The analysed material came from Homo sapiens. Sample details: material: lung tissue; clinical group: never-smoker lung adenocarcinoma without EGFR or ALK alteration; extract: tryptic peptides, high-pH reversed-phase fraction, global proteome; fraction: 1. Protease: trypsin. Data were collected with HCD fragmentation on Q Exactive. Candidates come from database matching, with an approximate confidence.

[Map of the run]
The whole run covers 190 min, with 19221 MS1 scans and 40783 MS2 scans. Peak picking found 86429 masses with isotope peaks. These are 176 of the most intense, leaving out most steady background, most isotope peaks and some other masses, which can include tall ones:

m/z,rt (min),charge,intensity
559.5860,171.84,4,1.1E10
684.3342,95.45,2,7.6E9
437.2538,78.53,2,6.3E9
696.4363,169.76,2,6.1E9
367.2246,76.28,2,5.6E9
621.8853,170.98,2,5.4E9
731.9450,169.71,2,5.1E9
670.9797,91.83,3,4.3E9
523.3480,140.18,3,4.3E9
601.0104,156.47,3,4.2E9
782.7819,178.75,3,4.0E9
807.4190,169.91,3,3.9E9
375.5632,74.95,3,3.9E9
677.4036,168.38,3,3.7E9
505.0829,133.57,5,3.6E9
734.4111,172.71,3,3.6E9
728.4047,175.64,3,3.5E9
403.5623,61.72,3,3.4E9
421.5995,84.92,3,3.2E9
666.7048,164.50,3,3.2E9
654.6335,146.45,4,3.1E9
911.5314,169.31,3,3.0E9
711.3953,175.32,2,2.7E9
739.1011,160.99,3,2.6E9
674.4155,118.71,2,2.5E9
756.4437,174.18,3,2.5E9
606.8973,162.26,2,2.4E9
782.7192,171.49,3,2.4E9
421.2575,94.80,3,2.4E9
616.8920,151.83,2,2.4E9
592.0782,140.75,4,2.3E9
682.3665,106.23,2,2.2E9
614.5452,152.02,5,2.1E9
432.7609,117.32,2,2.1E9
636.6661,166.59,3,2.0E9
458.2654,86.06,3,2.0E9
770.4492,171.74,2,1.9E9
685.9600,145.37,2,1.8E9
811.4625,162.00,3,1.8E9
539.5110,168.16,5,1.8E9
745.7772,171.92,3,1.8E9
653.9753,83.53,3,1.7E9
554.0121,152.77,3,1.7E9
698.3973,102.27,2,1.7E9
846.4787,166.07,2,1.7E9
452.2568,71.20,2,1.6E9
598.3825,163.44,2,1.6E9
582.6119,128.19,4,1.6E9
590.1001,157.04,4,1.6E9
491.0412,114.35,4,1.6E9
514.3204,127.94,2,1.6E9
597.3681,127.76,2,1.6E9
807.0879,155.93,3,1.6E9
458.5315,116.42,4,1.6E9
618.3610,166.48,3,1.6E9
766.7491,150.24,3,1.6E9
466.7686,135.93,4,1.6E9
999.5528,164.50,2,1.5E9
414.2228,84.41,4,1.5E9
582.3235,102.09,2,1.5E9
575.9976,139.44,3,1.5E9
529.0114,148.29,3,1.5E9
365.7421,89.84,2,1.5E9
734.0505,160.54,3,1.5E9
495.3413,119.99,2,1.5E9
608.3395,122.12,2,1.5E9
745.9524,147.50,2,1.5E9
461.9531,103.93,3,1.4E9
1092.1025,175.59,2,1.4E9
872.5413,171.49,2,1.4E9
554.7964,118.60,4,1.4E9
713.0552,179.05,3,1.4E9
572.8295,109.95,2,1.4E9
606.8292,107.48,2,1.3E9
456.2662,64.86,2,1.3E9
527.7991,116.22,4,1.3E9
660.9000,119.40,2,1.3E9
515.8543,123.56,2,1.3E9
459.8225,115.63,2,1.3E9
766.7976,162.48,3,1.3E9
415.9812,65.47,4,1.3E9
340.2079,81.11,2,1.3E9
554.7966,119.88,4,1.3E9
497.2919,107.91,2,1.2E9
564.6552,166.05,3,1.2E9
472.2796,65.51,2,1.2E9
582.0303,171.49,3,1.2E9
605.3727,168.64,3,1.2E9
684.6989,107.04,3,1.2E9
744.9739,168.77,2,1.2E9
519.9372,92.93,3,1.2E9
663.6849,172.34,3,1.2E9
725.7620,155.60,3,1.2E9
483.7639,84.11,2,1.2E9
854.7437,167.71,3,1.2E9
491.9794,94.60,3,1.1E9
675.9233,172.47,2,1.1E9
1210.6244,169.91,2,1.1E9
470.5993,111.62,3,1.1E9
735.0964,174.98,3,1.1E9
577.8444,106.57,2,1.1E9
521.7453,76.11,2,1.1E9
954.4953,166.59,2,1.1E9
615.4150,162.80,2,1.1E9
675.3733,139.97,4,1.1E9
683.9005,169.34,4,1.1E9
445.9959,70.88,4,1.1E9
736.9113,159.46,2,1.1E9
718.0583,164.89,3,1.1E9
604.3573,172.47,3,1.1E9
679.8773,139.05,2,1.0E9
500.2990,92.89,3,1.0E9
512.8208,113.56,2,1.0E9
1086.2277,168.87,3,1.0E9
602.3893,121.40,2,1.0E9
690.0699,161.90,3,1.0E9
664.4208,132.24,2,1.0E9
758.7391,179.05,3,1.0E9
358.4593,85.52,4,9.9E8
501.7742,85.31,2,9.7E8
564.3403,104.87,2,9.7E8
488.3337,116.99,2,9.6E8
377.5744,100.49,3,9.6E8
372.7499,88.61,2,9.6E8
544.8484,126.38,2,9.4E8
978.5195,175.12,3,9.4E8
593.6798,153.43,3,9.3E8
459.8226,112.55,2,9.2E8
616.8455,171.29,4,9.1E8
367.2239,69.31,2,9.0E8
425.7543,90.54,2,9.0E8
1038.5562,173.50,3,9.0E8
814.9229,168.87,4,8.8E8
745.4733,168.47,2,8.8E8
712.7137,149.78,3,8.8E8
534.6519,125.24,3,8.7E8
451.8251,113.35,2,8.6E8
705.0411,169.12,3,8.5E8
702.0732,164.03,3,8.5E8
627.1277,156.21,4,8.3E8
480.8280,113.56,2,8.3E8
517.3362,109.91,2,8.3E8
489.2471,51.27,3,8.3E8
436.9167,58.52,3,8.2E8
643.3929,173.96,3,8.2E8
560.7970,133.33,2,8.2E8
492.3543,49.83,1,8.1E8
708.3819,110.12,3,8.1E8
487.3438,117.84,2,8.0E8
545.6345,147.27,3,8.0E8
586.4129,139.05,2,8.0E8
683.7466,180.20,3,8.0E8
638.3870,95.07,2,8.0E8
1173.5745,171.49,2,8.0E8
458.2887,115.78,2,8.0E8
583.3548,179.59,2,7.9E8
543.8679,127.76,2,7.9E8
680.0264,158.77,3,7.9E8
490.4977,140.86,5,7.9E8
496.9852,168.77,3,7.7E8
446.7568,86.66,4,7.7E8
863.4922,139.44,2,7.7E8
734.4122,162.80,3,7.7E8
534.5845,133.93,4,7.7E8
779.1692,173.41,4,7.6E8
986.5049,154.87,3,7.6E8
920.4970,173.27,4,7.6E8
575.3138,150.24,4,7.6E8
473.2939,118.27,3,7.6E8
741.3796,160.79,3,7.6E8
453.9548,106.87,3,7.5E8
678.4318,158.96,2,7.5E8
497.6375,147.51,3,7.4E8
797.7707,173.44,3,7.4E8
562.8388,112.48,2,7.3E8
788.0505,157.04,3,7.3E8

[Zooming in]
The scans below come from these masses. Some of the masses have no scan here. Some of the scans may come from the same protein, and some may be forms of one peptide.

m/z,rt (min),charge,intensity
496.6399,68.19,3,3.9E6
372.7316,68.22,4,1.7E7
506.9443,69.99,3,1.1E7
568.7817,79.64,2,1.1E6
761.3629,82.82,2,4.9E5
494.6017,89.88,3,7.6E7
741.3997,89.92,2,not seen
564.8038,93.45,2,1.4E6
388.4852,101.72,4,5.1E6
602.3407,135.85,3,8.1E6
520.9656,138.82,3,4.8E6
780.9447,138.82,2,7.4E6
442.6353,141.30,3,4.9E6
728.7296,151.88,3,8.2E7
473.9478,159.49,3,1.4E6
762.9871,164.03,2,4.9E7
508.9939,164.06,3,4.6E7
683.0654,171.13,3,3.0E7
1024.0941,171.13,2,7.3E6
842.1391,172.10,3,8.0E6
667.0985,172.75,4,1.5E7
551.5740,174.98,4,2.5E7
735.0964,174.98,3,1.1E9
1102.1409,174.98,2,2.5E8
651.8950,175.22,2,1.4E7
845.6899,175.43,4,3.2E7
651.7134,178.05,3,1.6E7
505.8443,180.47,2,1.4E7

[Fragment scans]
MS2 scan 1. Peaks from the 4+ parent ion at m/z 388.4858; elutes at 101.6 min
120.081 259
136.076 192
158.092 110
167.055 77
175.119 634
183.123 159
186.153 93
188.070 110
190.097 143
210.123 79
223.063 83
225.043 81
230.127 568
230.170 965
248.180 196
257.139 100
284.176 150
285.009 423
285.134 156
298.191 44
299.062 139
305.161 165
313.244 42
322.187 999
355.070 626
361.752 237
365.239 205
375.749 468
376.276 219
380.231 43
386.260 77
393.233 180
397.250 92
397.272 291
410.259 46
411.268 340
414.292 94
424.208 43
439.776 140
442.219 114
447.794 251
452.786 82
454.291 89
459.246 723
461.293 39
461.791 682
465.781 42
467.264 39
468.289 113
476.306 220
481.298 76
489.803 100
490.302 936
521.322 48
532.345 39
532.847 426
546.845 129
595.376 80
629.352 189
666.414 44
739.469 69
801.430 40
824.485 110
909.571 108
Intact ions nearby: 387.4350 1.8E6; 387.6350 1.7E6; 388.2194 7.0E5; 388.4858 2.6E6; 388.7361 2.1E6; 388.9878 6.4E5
Assigned peaks:
- 175.119: y1
- 322.187: y2
- 459.246: y3
- 230.127: y3(2+)
- 629.352: y5
- 801.430: y7
- 393.233: b1
- 375.749: b2(2+)
- 411.268: b3(2+)
- 461.791: b4(2+)
- 490.302: b5(2+)
- 546.845: b6(2+)
- 158.092: y1-NH3
- 305.161: y2-NH3
- 442.219: y3-NH3
- 452.786: b4-H2O(2+)
- 481.298: b5-H2O(2+)
- 365.239: a1
- 257.139: HF-CO internal
- 285.134: HF internal
- 120.081: immonium F
- 136.076: immonium Y
- 230.170: whole tag
Best candidate: [+229.1629]-YK[+229.1629]ATGLHFR
ID confidence: almost certain

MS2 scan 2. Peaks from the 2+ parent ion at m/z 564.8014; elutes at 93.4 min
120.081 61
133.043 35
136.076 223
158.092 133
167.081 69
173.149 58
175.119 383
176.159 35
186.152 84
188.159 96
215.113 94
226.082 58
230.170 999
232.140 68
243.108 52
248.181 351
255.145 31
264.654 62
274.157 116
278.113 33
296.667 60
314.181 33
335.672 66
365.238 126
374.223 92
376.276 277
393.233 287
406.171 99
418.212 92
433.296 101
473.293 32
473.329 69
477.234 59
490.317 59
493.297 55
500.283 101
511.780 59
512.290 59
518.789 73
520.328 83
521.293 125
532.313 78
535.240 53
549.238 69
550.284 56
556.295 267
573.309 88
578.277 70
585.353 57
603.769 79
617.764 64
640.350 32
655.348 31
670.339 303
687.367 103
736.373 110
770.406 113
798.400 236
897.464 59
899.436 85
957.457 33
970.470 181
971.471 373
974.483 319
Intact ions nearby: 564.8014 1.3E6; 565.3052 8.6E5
Assigned peaks:
- 175.119: y1
- 232.140: y2
- 573.309: y5
- 736.373: y6
- 393.233: b1
- 556.295: b2
- 670.339: b3
- 798.400: b4
- 897.464: b5
- 158.092: y1-NH3
- 215.113: y2-NH3
- 314.181: y3-NH3
- 365.238: a1
- 770.406: a4
- 406.171: YNQ internal
- 136.076: immonium Y
- 230.170: whole tag
Best candidate: [+229.1629]-YYNQVGR
ID confidence: almost certain

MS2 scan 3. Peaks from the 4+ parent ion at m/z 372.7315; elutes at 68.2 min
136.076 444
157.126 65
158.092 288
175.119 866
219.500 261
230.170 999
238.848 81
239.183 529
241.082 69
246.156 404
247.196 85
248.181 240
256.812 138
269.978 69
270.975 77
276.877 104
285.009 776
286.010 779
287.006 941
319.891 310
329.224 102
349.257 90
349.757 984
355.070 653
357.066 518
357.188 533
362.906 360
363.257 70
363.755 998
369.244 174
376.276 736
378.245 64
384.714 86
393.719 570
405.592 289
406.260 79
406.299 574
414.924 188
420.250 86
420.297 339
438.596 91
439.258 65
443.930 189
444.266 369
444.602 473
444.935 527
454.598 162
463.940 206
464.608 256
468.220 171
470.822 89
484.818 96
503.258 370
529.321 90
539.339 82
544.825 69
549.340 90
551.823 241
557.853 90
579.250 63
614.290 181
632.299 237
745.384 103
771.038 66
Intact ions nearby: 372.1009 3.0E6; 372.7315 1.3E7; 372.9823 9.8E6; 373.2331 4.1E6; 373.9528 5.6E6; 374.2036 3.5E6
Assigned peaks:
- 175.119: y1
- 246.156: y2
- 503.258: y4
- 632.299: y5
- 745.384: y6
- 551.823: y7(2+)
- 329.224: b4(3+)
- 557.853: b5(2+)
- 414.924: b6(3+)
- 158.092: y1-NH3
- 357.188: y3-NH3
- 614.290: y5-H2O
- 363.755: b2-NH3(2+)
- 420.297: b3-NH3(2+)
- 484.818: b4-NH3(2+)
- 549.340: b5-NH3(2+)
- 230.170: whole tag
Best candidate: [+229.1629]-RK[+229.1629]LEEQAR
ID confidence: almost certain

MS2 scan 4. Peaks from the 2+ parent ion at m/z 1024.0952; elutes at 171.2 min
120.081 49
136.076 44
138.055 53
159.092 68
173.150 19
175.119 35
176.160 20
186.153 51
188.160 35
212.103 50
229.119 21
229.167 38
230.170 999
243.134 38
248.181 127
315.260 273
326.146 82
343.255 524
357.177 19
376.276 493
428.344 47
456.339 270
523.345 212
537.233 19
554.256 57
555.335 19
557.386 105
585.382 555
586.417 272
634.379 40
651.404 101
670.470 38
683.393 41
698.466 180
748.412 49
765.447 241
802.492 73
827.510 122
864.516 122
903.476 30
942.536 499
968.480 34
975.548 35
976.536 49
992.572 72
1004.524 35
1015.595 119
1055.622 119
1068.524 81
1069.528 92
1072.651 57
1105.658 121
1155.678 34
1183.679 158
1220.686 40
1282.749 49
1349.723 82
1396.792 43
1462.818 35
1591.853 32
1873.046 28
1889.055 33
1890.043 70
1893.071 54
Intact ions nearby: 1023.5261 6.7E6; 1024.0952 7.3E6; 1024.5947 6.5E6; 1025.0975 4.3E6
Assigned peaks:
- 376.276: y1
- 523.345: y2
- 651.404: y3
- 765.447: y4
- 864.516: y5
- 992.572: y6
- 1105.658: y7
- 1220.686: y8
- 1349.723: y9
- 1462.818: y10
- 1591.853: y11
- 343.255: b1
- 456.339: b2
- 585.382: b3
- 698.466: b4
- 827.510: b5
- 942.536: b6
- 1055.622: b7
- 1183.679: b8
- 1282.749: b9
- 1396.792: b10
- 634.379: y3-NH3
- 975.548: y6-NH3
- 315.260: a1
- 428.344: a2
- 557.386: a3
- 670.470: a4
- 1155.678: a8
- 229.119: DL internal
- 243.134: LE internal
- 357.177: DLQ internal
- 120.081: immonium F
- 230.170: whole tag
Best candidate: [+229.1629]-LLEIEDLQVNQFK[+229.1629]
ID confidence: almost certain

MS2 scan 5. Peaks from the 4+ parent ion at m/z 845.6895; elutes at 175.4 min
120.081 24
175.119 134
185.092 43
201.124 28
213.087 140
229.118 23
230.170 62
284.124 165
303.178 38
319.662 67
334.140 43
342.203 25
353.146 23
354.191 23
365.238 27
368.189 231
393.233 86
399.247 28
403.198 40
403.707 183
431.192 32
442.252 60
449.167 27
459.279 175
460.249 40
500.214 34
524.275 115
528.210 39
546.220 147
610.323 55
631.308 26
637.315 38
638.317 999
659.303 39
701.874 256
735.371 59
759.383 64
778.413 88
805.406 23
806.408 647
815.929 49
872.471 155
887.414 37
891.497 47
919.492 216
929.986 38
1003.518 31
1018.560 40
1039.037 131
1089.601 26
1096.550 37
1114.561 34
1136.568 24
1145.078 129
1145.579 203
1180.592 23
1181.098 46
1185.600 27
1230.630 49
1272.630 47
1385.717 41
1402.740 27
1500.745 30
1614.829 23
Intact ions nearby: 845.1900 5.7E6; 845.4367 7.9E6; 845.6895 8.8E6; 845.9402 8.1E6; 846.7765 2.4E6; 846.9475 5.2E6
Assigned peaks:
- 175.119: y1
- 459.279: y3
- 1402.740: y13
- 701.874: y13(2+)
- 759.383: y14(2+)
- 815.929: y15(2+)
- 872.471: y16(2+)
- 929.986: y17(2+)
- 1003.518: y18(2+)
- 1039.037: y19(2+)
- 1096.550: y20(2+)
- 1145.078: y21(2+)
- 1180.592: y22(2+)
- 393.233: b1
- 524.275: b2
- 638.317: b3
- 735.371: b4
- 806.408: b5
- 919.492: b6
- 1018.560: b7
- 1089.601: b8
- 442.252: y3-NH3
- 1114.561: y10-NH3
- 1185.600: y11-NH3
- 1272.630: y12-NH3
- 1385.717: y13-NH3
- 1500.745: y14-NH3
- 1136.568: y21-NH3(2+)
- 365.238: a1
- 610.323: a3
- 778.413: a5
- 891.497: a6
- 185.092: PD-CO internal
- 201.124: LS internal
- 213.087: PD internal
- 229.118: DI internal
- 284.124: APD internal
- 334.140: DAF internal
- 342.203: DII internal
- 431.192: PDAF internal
- 449.167: DAFD internal
- 546.220: PDAFD internal
- 659.303: PDAFDI internal
- 120.081: immonium F
- 230.170: whole tag
- 1145.579: y21(2+)+i
- 1181.098: y22(2+)+i
Best candidate: [+229.1629]-YMNPAIVAPDAFDIIDLSAGGQLTTDQRR selected as M+2
ID confidence: almost certain

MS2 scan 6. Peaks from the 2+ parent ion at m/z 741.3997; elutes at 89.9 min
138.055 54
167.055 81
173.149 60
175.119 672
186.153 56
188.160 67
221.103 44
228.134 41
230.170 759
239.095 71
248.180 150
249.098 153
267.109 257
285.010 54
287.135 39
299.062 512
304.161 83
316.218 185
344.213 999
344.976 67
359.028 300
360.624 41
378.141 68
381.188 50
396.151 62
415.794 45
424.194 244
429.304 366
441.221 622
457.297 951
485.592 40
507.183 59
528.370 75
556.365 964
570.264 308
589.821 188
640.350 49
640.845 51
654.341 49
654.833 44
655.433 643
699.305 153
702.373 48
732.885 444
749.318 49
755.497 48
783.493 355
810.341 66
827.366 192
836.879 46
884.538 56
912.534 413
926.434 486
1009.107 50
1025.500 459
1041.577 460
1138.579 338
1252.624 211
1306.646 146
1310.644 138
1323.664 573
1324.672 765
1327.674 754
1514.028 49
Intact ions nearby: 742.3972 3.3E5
Assigned peaks:
- 175.119: y1
- 304.161: y2
- 441.221: y3
- 570.264: y4
- 699.305: y5
- 827.366: y6
- 926.434: y7
- 1025.500: y8
- 1138.579: y9
- 344.213: b1
- 457.297: b2
- 556.365: b3
- 655.433: b4
- 783.493: b5
- 912.534: b6
- 1041.577: b7
- 589.821: b8(2+)
- 654.341: b9(2+)
- 287.135: y2-NH3
- 424.194: y3-NH3
- 810.341: y6-NH3
- 316.218: a1
- 429.304: a2
- 528.370: a3
- 755.497: a5
- 884.538: a6
- 732.885: precursor-NH3(2+)
- 228.134: VQ internal
- 249.098: EH-H2O internal
- 267.109: EH internal
- 378.141: EEH-H2O internal
- 396.151: EEH internal
- 230.170: whole tag
Best candidate: [+229.1629]-NLVVQEEHER
ID confidence: almost certain

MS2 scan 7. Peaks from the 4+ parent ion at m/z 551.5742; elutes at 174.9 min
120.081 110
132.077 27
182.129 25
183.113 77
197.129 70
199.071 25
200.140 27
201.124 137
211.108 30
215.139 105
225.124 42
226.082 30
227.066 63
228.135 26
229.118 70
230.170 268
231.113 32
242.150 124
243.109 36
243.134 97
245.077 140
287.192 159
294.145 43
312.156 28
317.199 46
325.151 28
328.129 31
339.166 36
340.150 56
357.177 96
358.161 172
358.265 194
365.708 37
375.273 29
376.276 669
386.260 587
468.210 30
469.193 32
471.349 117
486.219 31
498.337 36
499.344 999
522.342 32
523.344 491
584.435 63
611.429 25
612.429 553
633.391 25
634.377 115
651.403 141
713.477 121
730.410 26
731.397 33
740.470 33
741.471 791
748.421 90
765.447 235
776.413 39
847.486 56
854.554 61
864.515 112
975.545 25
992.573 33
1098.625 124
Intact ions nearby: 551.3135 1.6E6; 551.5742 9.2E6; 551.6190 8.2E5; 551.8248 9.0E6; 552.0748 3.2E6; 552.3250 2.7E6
Relative to scan 4, the neutral mass is about 156.09 Da heavier. The peaks in common include that scan's y1, y2, y3, y4, y5 and y6. Shifted by that mass: scan 4's b1 to 499.344 (b3 here), b2 to 612.429 (b4 here), b3 to 741.471 (b5 here), b4 to 854.554 (b6 here), b6 to 1098.625 (b8 here).
Assigned peaks:
- 376.276: y1
- 523.344: y2
- 651.403: y3
- 765.447: y4
- 864.515: y5
- 992.573: y6
- 287.192: b1
- 386.260: b2
- 499.344: b3
- 612.429: b4
- 741.471: b5
- 854.554: b6
- 1098.625: b8
- 633.391: y3-H2O
- 634.377: y3-NH3
- 748.421: y4-NH3
- 847.486: y5-NH3
- 975.545: y6-NH3
- 358.265: a2
- 471.349: a3
- 584.435: a4
- 713.477: a5
- 200.140: QV-CO internal
- 201.124: DL-CO internal
- 215.139: LE-CO internal
- 225.124: LE-H2O internal
- 227.066: ED-H2O internal
- 228.135: QV internal
- 229.118: DL internal
- 242.150: LQ internal
- 243.109: NQ internal
- 243.134: LE internal
- 245.077: ED internal
- 340.150: IED-H2O internal
- 357.177: DLQ internal
- 358.161: IED internal
- 486.219: EDLQ internal
- 120.081: immonium F
- 230.170: whole tag
Best candidate: [+229.1629]-GVLLEIEDLQVNQFK[+229.1629]
ID confidence: almost certain

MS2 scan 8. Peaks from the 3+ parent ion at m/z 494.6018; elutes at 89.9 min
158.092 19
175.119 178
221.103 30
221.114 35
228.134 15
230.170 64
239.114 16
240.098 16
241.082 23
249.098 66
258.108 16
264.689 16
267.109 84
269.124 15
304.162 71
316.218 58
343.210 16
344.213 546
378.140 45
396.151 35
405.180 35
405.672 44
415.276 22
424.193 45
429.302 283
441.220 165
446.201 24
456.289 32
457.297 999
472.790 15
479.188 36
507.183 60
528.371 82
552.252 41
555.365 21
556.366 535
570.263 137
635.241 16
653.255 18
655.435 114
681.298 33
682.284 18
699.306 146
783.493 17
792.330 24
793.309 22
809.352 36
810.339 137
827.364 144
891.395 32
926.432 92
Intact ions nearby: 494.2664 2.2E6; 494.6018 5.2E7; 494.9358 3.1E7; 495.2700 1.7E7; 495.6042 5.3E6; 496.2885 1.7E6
The same neutral mass as scan 6, at another charge and at about the same time. The peaks in common include scan 6's b5, y1, y2, y3, y4, y5, y6 and y7.
Assigned peaks:
- 175.119: y1
- 304.162: y2
- 441.220: y3
- 221.114: y3(2+)
- 570.263: y4
- 699.306: y5
- 827.364: y6
- 926.432: y7
- 344.213: b1
- 457.297: b2
- 556.366: b3
- 655.435: b4
- 783.493: b5
- 158.092: y1-NH3
- 424.193: y3-NH3
- 552.252: y4-H2O
- 681.298: y5-H2O
- 682.284: y5-NH3
- 809.352: y6-H2O
- 810.339: y6-NH3
- 405.180: y6-H2O(2+)
- 405.672: y6-NH3(2+)
- 316.218: a1
- 429.302: a2
- 528.371: a3
- 228.134: VQ internal
- 239.114: EH-CO internal
- 240.098: QE-H2O internal
- 249.098: EH-H2O internal
- 258.108: QE internal
- 267.109: EH internal
- 378.140: EEH-H2O internal
- 396.151: EEH internal
- 230.170: whole tag
Best candidate: [+229.1629]-NLVVQEEHER
ID confidence: almost certain

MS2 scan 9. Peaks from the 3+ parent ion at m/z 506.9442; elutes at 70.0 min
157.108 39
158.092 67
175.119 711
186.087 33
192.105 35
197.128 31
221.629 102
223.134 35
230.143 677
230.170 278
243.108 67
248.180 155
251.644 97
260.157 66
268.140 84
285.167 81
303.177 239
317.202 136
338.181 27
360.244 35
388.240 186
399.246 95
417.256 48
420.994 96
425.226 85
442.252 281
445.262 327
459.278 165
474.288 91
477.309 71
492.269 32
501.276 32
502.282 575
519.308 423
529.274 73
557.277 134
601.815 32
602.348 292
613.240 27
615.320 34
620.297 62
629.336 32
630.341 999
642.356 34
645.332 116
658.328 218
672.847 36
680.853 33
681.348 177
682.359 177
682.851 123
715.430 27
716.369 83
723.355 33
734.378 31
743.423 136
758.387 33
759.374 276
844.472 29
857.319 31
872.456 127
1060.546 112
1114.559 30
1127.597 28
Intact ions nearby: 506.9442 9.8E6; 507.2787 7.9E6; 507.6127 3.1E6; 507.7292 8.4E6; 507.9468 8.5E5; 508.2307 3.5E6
Assigned peaks:
- 175.119: y1
- 459.278: y3
- 230.143: y3(2+)
- 338.181: y5(2+)
- 601.815: y11(2+)
- 317.202: b1
- 388.240: b2
- 445.262: b3
- 502.282: b4
- 630.341: b5
- 743.423: b6
- 844.472: b7
- 1060.546: b9
- 157.108: y1-H2O
- 158.092: y1-NH3
- 442.252: y3-NH3
- 221.629: y3-NH3(2+)
- 557.277: y4-NH3
- 658.328: y5-NH3
- 758.387: y6-H2O
- 759.374: y6-NH3
- 872.456: y7-NH3
- 529.274: y9-NH3(2+)
- 1114.559: y10-NH3
- 360.244: a2
- 474.288: a4
- 602.348: a5
- 715.430: a6
- 186.087: GQ internal
- 243.108: GGQ internal
- 285.167: QR internal
- 230.170: whole tag
Best candidate: [+229.1629]-SAGGQLTTDQRR
ID confidence: almost certain

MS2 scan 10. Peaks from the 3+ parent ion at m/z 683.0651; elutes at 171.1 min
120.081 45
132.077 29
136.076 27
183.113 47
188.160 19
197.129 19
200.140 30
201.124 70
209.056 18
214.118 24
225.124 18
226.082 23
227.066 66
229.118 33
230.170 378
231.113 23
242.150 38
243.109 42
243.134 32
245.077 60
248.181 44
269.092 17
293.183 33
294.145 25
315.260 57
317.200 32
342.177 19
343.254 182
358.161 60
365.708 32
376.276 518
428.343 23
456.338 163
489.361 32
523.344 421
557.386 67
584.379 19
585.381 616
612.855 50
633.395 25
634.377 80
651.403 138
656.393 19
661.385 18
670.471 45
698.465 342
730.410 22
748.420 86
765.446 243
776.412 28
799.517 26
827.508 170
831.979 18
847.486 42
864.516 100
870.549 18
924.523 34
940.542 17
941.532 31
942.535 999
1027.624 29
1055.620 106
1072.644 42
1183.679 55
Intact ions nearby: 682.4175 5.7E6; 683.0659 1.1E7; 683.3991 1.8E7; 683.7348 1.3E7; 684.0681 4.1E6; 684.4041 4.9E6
The same neutral mass as scan 4, in a different charge state and at about the same time. Shared peaks include scan 4's b6, b7, b8, y1, y2, y3, y4 and y5.
Assigned peaks:
- 376.276: y1
- 523.344: y2
- 651.403: y3
- 765.446: y4
- 864.516: y5
- 343.254: b1
- 456.338: b2
- 585.381: b3
- 698.465: b4
- 827.508: b5
- 942.535: b6
- 1055.620: b7
- 1183.679: b8
- 633.395: y3-H2O
- 634.377: y3-NH3
- 748.420: y4-NH3
- 847.486: y5-NH3
- 924.523: b6-H2O
- 315.260: a1
- 428.343: a2
- 557.386: a3
- 670.471: a4
- 799.517: a5
- 1027.624: a7
- 201.124: DL-CO internal
- 214.118: VN internal
- 225.124: LE-H2O internal
- 227.066: ED-H2O internal
- 229.118: DL internal
- 242.150: LQ internal
- 243.109: NQ internal
- 243.134: LE internal
- 245.077: ED internal
- 342.177: QVN internal
- 358.161: IED internal
- 120.081: immonium F
- 230.170: whole tag
Best candidate: [+229.1629]-LLEIEDLQVNQFK[+229.1629]
ID confidence: almost certain

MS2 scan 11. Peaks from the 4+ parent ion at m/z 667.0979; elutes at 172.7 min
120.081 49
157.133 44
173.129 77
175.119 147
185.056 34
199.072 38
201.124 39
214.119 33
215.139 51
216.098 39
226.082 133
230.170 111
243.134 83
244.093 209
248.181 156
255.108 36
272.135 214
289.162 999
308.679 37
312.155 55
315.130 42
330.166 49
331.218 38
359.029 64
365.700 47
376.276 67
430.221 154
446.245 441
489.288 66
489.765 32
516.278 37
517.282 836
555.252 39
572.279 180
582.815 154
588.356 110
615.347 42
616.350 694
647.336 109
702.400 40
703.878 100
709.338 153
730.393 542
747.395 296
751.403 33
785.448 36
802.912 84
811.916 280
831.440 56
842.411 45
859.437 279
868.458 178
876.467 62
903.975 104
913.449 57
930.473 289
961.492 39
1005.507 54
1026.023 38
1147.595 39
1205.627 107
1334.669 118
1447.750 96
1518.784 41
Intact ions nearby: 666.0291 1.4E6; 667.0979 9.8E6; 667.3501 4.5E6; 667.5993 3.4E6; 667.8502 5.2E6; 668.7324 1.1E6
Assigned peaks:
- 175.119: y1
- 289.162: y2
- 572.279: y5
- 709.338: y6
- 489.765: y8(2+)
- 582.815: y10(2+)
- 647.336: y11(2+)
- 703.878: y12(2+)
- 747.395: y13(2+)
- 811.916: y14(2+)
- 868.458: y15(2+)
- 903.975: y16(2+)
- 331.218: b1
- 446.245: b2
- 517.282: b3
- 616.350: b4
- 730.393: b5
- 859.437: b6
- 930.473: b7
- 272.135: y2-NH3
- 555.252: y5-NH3
- 961.492: y8-NH3
- 1147.595: y10-NH3
- 802.912: y14-H2O(2+)
- 842.411: b6-NH3
- 913.449: b7-NH3
- 489.288: a3
- 588.356: a4
- 702.400: a5
- 831.440: a6
- 173.129: SL-CO internal
- 201.124: SL internal
- 214.119: VN internal
- 215.139: LE-CO internal
- 216.098: NE-CO internal
- 226.082: NE-H2O internal
- 243.134: LE internal
- 244.093: NE internal
- 312.155: LES-H2O internal
- 315.130: NEA internal
- 330.166: LES internal
- 230.170: whole tag
Best candidate: [+229.1629]-TDAVNEALESLESVLRHPADNR
ID confidence: almost certain

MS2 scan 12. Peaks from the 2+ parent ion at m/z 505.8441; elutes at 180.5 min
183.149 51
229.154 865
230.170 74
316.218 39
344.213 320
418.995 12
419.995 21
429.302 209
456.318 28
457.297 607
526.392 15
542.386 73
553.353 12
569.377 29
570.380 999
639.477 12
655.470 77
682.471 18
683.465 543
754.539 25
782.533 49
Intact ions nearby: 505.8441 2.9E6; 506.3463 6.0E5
Assigned peaks:
- 229.154: y2
- 344.213: b1
- 457.297: b2
- 570.380: b3
- 683.465: b4
- 782.533: b5
- 553.353: b3-NH3
- 316.218: a1
- 429.302: a2
- 542.386: a3
- 655.470: a4
- 754.539: a5
- 230.170: whole tag
Best candidate: [+229.1629]-NILLVPI
ID confidence: highly likely

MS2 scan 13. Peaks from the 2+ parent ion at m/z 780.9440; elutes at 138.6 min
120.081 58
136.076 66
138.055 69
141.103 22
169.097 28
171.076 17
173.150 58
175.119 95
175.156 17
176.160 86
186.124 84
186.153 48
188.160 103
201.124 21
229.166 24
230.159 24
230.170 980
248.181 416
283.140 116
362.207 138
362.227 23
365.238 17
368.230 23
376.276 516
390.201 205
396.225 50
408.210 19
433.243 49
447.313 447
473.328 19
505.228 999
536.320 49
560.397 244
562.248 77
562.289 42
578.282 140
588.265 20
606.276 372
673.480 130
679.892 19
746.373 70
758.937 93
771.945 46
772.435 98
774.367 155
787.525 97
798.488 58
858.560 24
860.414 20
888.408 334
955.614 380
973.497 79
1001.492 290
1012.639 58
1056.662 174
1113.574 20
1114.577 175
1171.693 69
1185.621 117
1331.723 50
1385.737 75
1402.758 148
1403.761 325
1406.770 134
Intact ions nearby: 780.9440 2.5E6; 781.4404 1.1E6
Assigned peaks:
- 376.276: y1
- 447.313: y2
- 560.397: y3
- 673.480: y4
- 787.525: y5
- 858.560: y6
- 955.614: y7
- 1056.662: y8
- 1171.693: y9
- 390.201: b1
- 505.228: b2
- 606.276: b3
- 774.367: b5
- 888.408: b6
- 1001.492: b7
- 1114.577: b8
- 1185.621: b9
- 588.265: b3-H2O
- 362.207: a1
- 578.282: a3
- 746.373: a5
- 860.414: a6
- 973.497: a7
- 771.945: precursor-H2O(2+)
- 772.435: precursor-NH3(2+)
- 141.103: PA-CO internal
- 169.097: PA internal
- 283.140: PAN internal
- 396.225: PANL internal
- 230.170: whole tag
Best candidate: [+229.1629]-C[+57.0215]DTPANLLAK[+229.1629]
ID confidence: almost certain

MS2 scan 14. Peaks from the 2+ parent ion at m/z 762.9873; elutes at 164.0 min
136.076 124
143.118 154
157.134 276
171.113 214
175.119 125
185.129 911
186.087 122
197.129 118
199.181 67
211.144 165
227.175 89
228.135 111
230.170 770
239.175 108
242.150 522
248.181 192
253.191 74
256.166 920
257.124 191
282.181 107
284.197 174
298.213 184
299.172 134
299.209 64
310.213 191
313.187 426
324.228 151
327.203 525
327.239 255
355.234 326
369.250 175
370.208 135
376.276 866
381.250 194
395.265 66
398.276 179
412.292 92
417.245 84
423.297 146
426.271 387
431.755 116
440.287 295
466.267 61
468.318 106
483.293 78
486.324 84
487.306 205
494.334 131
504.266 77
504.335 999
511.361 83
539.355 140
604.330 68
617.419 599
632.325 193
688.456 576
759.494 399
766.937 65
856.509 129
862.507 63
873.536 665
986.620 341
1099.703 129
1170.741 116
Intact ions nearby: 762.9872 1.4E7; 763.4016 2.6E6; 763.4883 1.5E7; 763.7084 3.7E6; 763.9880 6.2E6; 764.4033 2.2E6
Assigned peaks:
- 376.276: y1
- 504.335: y2
- 617.419: y3
- 688.456: y4
- 759.494: y5
- 873.536: y6
- 986.620: y7
- 1099.703: y8
- 1170.741: y9
- 185.129: b2
- 256.166: b3
- 355.234: b4
- 426.271: b5
- 539.355: b6
- 486.324: y2-H2O
- 487.306: y2-NH3
- 856.509: y6-NH3
- 157.134: a2
- 327.239: a4
- 398.276: a5
- 511.361: a6
- 143.118: AV-CO internal
- 171.113: AV internal
- 186.087: NA internal
- 199.181: LI-CO internal
- 227.175: LI internal
- 228.135: IN internal
- 242.150: IQ internal
- 257.124: NAA internal
- 284.197: VAL internal
- 298.213: ALI internal
- 299.172: INA internal
- 313.187: AIQ internal
- 370.208: INAA internal
- 230.170: whole tag
Best candidate: LAAVALINAAIQK[+229.1629]
ID confidence: almost certain

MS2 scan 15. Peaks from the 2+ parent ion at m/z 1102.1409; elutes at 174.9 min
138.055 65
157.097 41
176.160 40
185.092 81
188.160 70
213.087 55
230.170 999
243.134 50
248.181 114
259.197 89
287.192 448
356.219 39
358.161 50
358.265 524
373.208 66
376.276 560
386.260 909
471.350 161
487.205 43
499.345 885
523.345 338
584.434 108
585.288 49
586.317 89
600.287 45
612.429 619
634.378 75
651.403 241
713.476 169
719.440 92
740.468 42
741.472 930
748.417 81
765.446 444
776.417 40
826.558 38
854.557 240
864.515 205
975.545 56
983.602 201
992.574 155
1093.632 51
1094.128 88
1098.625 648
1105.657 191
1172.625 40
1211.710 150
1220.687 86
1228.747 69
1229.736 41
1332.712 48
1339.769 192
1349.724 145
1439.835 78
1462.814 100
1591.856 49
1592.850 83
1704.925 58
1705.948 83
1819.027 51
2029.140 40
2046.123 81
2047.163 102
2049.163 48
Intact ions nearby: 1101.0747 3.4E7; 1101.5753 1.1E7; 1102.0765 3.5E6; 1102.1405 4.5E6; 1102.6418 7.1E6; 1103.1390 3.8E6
Same neutral mass as scan 7, at another charge and at about the same time. Shared peaks include that scan's b6, b8, y1, y2, y3, y4, y5 and y6.
Assigned peaks:
- 376.276: y1
- 523.345: y2
- 651.403: y3
- 765.446: y4
- 864.515: y5
- 992.574: y6
- 1105.657: y7
- 1220.687: y8
- 1349.724: y9
- 1462.814: y10
- 1591.856: y11
- 1704.925: y12
- 287.192: b1
- 386.260: b2
- 499.345: b3
- 612.429: b4
- 741.472: b5
- 854.557: b6
- 983.602: b7
- 1098.625: b8
- 1211.710: b9
- 1339.769: b10
- 634.378: y3-NH3
- 748.417: y4-NH3
- 975.545: y6-NH3
- 1332.712: y9-NH3
- 259.197: a1
- 358.265: a2
- 471.350: a3
- 584.434: a4
- 713.476: a5
- 826.558: a6
- 1093.632: precursor-NH3(2+)
- 243.134: LE internal
- 356.219: LLE internal
- 358.161: IED internal
- 487.205: EIED internal
- 230.170: whole tag
- 1094.128: precursor-NH3(2+)+i
- 1592.850: y11+i
Best candidate: [+229.1629]-GVLLEIEDLQVNQFK[+229.1629]
ID confidence: almost certain

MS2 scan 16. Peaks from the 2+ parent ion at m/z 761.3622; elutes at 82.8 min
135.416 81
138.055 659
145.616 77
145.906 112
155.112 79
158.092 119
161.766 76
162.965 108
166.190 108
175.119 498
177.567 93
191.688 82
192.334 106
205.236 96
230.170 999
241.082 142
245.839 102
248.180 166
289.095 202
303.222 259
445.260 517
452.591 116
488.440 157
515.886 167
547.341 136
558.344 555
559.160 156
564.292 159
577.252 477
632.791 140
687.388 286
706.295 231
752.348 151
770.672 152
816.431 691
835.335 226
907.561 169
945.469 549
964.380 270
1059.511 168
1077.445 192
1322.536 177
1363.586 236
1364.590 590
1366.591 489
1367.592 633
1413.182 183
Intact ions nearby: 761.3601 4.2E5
Assigned peaks:
- 175.119: y1
- 577.252: y4
- 706.295: y5
- 835.335: y6
- 964.380: y7
- 445.260: b2
- 558.344: b3
- 687.388: b4
- 816.431: b5
- 945.469: b6
- 1059.511: b7
- 158.092: y1-NH3
- 303.222: a1
- 752.348: precursor-H2O(2+)
- 289.095: C[+57.0215]Q internal
- 230.170: whole tag
Best candidate: [+229.1629]-TNIEEENC[+57.0215]QR
ID confidence: almost certain

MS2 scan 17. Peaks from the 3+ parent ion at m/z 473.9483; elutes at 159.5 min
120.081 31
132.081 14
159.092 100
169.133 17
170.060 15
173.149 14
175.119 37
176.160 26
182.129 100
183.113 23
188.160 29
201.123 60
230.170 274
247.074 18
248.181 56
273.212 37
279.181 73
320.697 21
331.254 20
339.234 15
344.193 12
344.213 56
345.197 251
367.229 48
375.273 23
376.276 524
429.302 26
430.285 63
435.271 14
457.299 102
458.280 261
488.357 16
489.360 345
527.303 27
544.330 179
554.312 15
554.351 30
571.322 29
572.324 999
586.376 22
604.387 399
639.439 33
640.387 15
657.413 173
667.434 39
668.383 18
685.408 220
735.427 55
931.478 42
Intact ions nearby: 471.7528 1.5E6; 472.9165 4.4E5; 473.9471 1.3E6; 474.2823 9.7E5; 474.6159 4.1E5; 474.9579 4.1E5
Assigned peaks:
- 376.276: y1
- 489.360: y2
- 604.387: y3
- 735.427: y4
- 345.197: b1
- 458.280: b2
- 572.324: b3
- 685.408: b4
- 931.478: b6
- 586.376: y3-H2O
- 554.312: b3-H2O
- 668.383: b4-NH3
- 430.285: a2
- 544.330: a3
- 657.413: a4
- 247.074: MD internal
- 230.170: whole tag
Best candidate: [+229.1629]-DLNLMDIK[+229.1629]
ID confidence: more likely than not
Other contenders: [+229.1629]-DLNIMDIK[+229.1629] (less likely)

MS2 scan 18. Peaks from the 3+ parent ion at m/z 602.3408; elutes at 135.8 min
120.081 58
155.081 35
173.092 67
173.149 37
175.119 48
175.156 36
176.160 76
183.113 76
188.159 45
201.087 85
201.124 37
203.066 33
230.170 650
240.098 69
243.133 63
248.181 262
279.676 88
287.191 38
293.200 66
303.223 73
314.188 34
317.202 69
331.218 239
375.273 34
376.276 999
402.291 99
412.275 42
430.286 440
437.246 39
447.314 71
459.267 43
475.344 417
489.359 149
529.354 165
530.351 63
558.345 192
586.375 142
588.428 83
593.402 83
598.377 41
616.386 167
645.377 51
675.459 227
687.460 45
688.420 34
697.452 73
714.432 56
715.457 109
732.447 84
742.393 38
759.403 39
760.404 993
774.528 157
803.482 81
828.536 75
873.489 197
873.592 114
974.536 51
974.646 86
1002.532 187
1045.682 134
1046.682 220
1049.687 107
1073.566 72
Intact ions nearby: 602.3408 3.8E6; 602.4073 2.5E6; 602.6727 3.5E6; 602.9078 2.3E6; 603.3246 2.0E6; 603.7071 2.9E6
Assigned peaks:
- 376.276: y1
- 475.344: y2
- 732.447: y4
- 803.482: y5
- 317.202: b1
- 430.286: b2
- 558.345: b3
- 645.377: b4
- 760.404: b5
- 873.489: b6
- 1002.532: b7
- 1073.566: b8
- 586.375: y3-NH3
- 714.432: y4-H2O
- 412.275: b2-H2O
- 742.393: b5-H2O
- 402.291: a2
- 530.351: a3
- 974.536: a7
- 173.092: EA-CO internal
- 201.087: EA internal
- 203.066: SD internal
- 243.133: LE internal
- 230.170: whole tag
Best candidate: [+229.1629]-SLQSDLEAEQVK[+229.1629]
ID confidence: almost certain
Probably co-isolated: [+229.1629]-TVVSVLK[+229.1629] [z=2] - y2 489.359, b3 529.354, y3 588.428, b4 616.386, y4 675.459, b5 715.457, y5 774.528, b6 828.536, y6 873.592

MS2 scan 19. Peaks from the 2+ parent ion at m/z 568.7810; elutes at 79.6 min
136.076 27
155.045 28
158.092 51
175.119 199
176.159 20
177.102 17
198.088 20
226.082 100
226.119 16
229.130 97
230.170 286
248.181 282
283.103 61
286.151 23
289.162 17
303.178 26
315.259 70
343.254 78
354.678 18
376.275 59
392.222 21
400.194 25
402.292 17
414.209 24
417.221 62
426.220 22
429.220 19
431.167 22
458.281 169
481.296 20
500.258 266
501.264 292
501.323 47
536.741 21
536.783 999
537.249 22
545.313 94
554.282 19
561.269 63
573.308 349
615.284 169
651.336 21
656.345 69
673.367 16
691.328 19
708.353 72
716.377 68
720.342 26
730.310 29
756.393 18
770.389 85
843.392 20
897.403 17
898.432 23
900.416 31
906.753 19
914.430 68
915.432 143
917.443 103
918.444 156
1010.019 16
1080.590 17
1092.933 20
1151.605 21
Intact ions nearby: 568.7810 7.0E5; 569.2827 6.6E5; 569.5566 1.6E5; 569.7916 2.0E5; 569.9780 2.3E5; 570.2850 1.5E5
Assigned peaks:
- 175.119: y1
- 303.178: y2
- 417.221: y3
- 343.254: b1
- 458.281: b2
- 573.308: b3
- 720.342: b4
- 158.092: y1-NH3
- 286.151: y2-NH3
- 400.194: y3-NH3
- 500.258: y4-CH4SO
- 615.284: y5-CH4SO
- 730.310: y6-CH4SO
- 656.345: b4-CH4SO
- 770.389: b5-CH4SO
- 315.259: a1
- 545.313: a3
- 536.783: precursor-CH4SO(2+)
- 230.170: whole tag
Best candidate: [+229.1629]-LDDM[+15.9949]NQR
ID confidence: almost certain

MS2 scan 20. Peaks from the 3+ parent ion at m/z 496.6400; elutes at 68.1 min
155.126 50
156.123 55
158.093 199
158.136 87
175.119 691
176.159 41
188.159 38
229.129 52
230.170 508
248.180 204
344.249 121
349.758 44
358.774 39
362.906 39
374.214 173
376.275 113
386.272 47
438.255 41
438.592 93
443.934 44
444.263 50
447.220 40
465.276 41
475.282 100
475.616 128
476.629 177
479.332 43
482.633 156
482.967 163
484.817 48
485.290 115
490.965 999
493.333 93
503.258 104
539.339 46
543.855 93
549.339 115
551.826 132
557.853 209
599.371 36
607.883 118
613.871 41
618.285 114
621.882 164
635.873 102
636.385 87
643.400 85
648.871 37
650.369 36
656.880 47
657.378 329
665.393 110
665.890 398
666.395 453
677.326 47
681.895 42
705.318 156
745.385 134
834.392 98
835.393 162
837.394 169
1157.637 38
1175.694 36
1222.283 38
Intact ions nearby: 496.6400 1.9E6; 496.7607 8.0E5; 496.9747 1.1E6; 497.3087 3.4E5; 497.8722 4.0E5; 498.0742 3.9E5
The same neutral mass as scan 3, at another charge and at about the same time. Shared peaks include that scan's b5(2+), y1, y4, y6 and y7(2+).
Assigned peaks:
- 175.119: y1
- 374.214: y3
- 503.258: y4
- 745.385: y6
- 551.826: y7(2+)
- 386.272: b1
- 493.333: b4(2+)
- 557.853: b5(2+)
- 621.882: b6(2+)
- 158.093: y1-NH3
- 229.129: y2-NH3
- 484.817: b4-NH3(2+)
- 549.339: b5-NH3(2+)
- 490.965: precursor-NH3(3+)
- 230.170: whole tag
Best candidate: [+229.1629]-RK[+229.1629]LEEQAR
ID confidence: almost certain

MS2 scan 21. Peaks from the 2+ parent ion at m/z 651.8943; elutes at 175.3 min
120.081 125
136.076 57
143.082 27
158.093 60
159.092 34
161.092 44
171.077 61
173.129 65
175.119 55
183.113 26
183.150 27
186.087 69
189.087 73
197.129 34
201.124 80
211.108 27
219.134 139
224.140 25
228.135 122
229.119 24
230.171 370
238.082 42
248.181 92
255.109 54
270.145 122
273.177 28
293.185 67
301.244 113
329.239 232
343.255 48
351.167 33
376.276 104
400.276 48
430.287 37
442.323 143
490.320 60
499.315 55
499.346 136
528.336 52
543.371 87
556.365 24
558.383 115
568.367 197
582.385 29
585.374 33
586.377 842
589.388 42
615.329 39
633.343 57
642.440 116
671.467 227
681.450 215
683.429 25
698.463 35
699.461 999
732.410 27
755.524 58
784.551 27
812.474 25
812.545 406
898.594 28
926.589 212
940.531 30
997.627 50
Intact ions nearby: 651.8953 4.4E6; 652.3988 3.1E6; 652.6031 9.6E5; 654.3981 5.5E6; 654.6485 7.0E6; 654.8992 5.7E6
Assigned peaks:
- 219.134: y2
- 329.239: b1
- 442.323: b2
- 499.346: b3
- 586.377: b4
- 699.461: b5
- 812.545: b6
- 926.589: b7
- 997.627: b8
- 201.124: y2-H2O
- 568.367: b4-H2O
- 681.450: b5-H2O
- 301.244: a1
- 558.383: a4
- 671.467: a5
- 784.551: a6
- 898.594: a7
- 158.093: NA-CO internal
- 161.092: ST-CO internal
- 171.077: ST-H2O internal
- 186.087: NA internal
- 189.087: ST internal
- 228.135: LN internal
- 230.171: whole tag
Best candidate: [+229.1629]-VLGSILNASTV
ID confidence: almost certain

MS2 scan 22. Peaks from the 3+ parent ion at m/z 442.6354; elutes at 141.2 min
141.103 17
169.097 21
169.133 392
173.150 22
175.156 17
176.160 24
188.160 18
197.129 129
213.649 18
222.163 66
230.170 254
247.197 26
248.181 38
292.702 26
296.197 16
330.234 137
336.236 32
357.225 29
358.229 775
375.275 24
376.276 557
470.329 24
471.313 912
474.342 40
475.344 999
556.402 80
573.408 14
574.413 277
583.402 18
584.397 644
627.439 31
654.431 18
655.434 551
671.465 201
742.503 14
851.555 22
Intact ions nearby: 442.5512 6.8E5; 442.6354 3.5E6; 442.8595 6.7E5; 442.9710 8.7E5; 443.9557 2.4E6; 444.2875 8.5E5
Assigned peaks:
- 376.276: y1
- 475.344: y2
- 574.413: y3
- 671.465: y4
- 336.236: y4(2+)
- 742.503: y5
- 358.229: b1
- 471.313: b2
- 584.397: b3
- 655.434: b4
- 851.555: b6
- 330.234: a1
- 556.402: a3
- 627.439: a4
- 141.103: AP-CO internal
- 169.097: AP internal
- 169.133: PV-CO internal
- 197.129: PV internal
- 296.197: PVV internal
- 230.170: whole tag
Best candidate: [+229.1629]-QILAPVVK[+229.1629]
ID confidence: about even
Other contenders: [+229.1629]-QLLAPVVK[+229.1629] (about even)

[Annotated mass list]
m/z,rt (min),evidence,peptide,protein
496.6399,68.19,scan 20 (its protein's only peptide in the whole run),[+229.1629]-RK[+229.1629]LEEQAR,CTTN (rests on one peptide)
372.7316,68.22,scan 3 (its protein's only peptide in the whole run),[+229.1629]-RK[+229.1629]LEEQAR,CTTN (rests on one peptide)
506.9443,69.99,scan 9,[+229.1629]-SAGGQLTTDQRR,IQGAP1
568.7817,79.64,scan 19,[+229.1629]-LDDM[+15.9949]NQR,UTRN
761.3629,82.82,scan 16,[+229.1629]-TNIEEENC[+57.0215]QR,IQGAP1
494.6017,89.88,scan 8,[+229.1629]-NLVVQEEHER,IQGAP1
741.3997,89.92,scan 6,[+229.1629]-NLVVQEEHER,IQGAP1
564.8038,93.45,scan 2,[+229.1629]-YYNQVGR,FECH
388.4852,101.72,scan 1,[+229.1629]-YK[+229.1629]ATGLHFR,IQGAP1
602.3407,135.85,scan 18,[+229.1629]-SLQSDLEAEQVK[+229.1629],UTRN
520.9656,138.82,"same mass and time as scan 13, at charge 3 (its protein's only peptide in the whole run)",[+229.1629]-C[+57.0215]DTPANLLAK[+229.1629],ITGB6 (rests on one peptide)
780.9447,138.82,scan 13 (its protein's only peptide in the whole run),[+229.1629]-C[+57.0215]DTPANLLAK[+229.1629],ITGB6 (rests on one peptide)
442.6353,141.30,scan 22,[+229.1629]-QILAPVVK[+229.1629] (I or L uncertain),IQGAP1 (or a close relative)
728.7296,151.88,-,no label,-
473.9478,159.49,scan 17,[+229.1629]-DLNLMDIK[+229.1629] (I or L uncertain),IQGAP1 (or a close relative)
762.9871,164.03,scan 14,LAAVALINAAIQK[+229.1629],IQGAP1
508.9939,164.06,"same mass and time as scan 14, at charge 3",LAAVALINAAIQK[+229.1629],IQGAP1
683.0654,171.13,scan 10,[+229.1629]-LLEIEDLQVNQFK[+229.1629],IQGAP1
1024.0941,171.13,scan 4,[+229.1629]-LLEIEDLQVNQFK[+229.1629],IQGAP1
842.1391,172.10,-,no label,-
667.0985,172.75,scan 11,[+229.1629]-TDAVNEALESLESVLRHPADNR,UTRN
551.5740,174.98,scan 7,[+229.1629]-GVLLEIEDLQVNQFK[+229.1629],IQGAP1
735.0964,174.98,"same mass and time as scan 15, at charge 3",[+229.1629]-GVLLEIEDLQVNQFK[+229.1629],IQGAP1
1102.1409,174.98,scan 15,[+229.1629]-GVLLEIEDLQVNQFK[+229.1629],IQGAP1
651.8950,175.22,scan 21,[+229.1629]-VLGSILNASTV,RO60
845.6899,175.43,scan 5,[+229.1629]-YMNPAIVAPDAFDIIDLSAGGQLTTDQRR selected as M+2,IQGAP1
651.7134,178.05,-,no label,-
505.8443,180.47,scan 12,[+229.1629]-NILLVPI,FECH

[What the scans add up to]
- Scans 1, 4, 5, 6, 7, 8, 9, 10, 14, 15, 16, 17 and 22: 10 peptides of Ras GTPase-activating-like protein IQGAP1 (IQGAP1, P46940). These scans cover residues 103-111, 389-401, 487-496, 529-538, 909-916, 1070-1077, 1195-1223 and 1572-1586 of its 1657 residues. 2 of the peptides could also come from a close relative.
- Scans 2 and 12: 2 peptides of Ferrochelatase, mitochondrial (FECH, P22830). These scans cover residues 209-215 and 329-335 of its 423 residues.
- Scans 11, 18 and 19: 3 peptides of Utrophin (UTRN, P46939). These scans cover residues 465-476, 1266-1287 and 2533-2539 of its 3433 residues.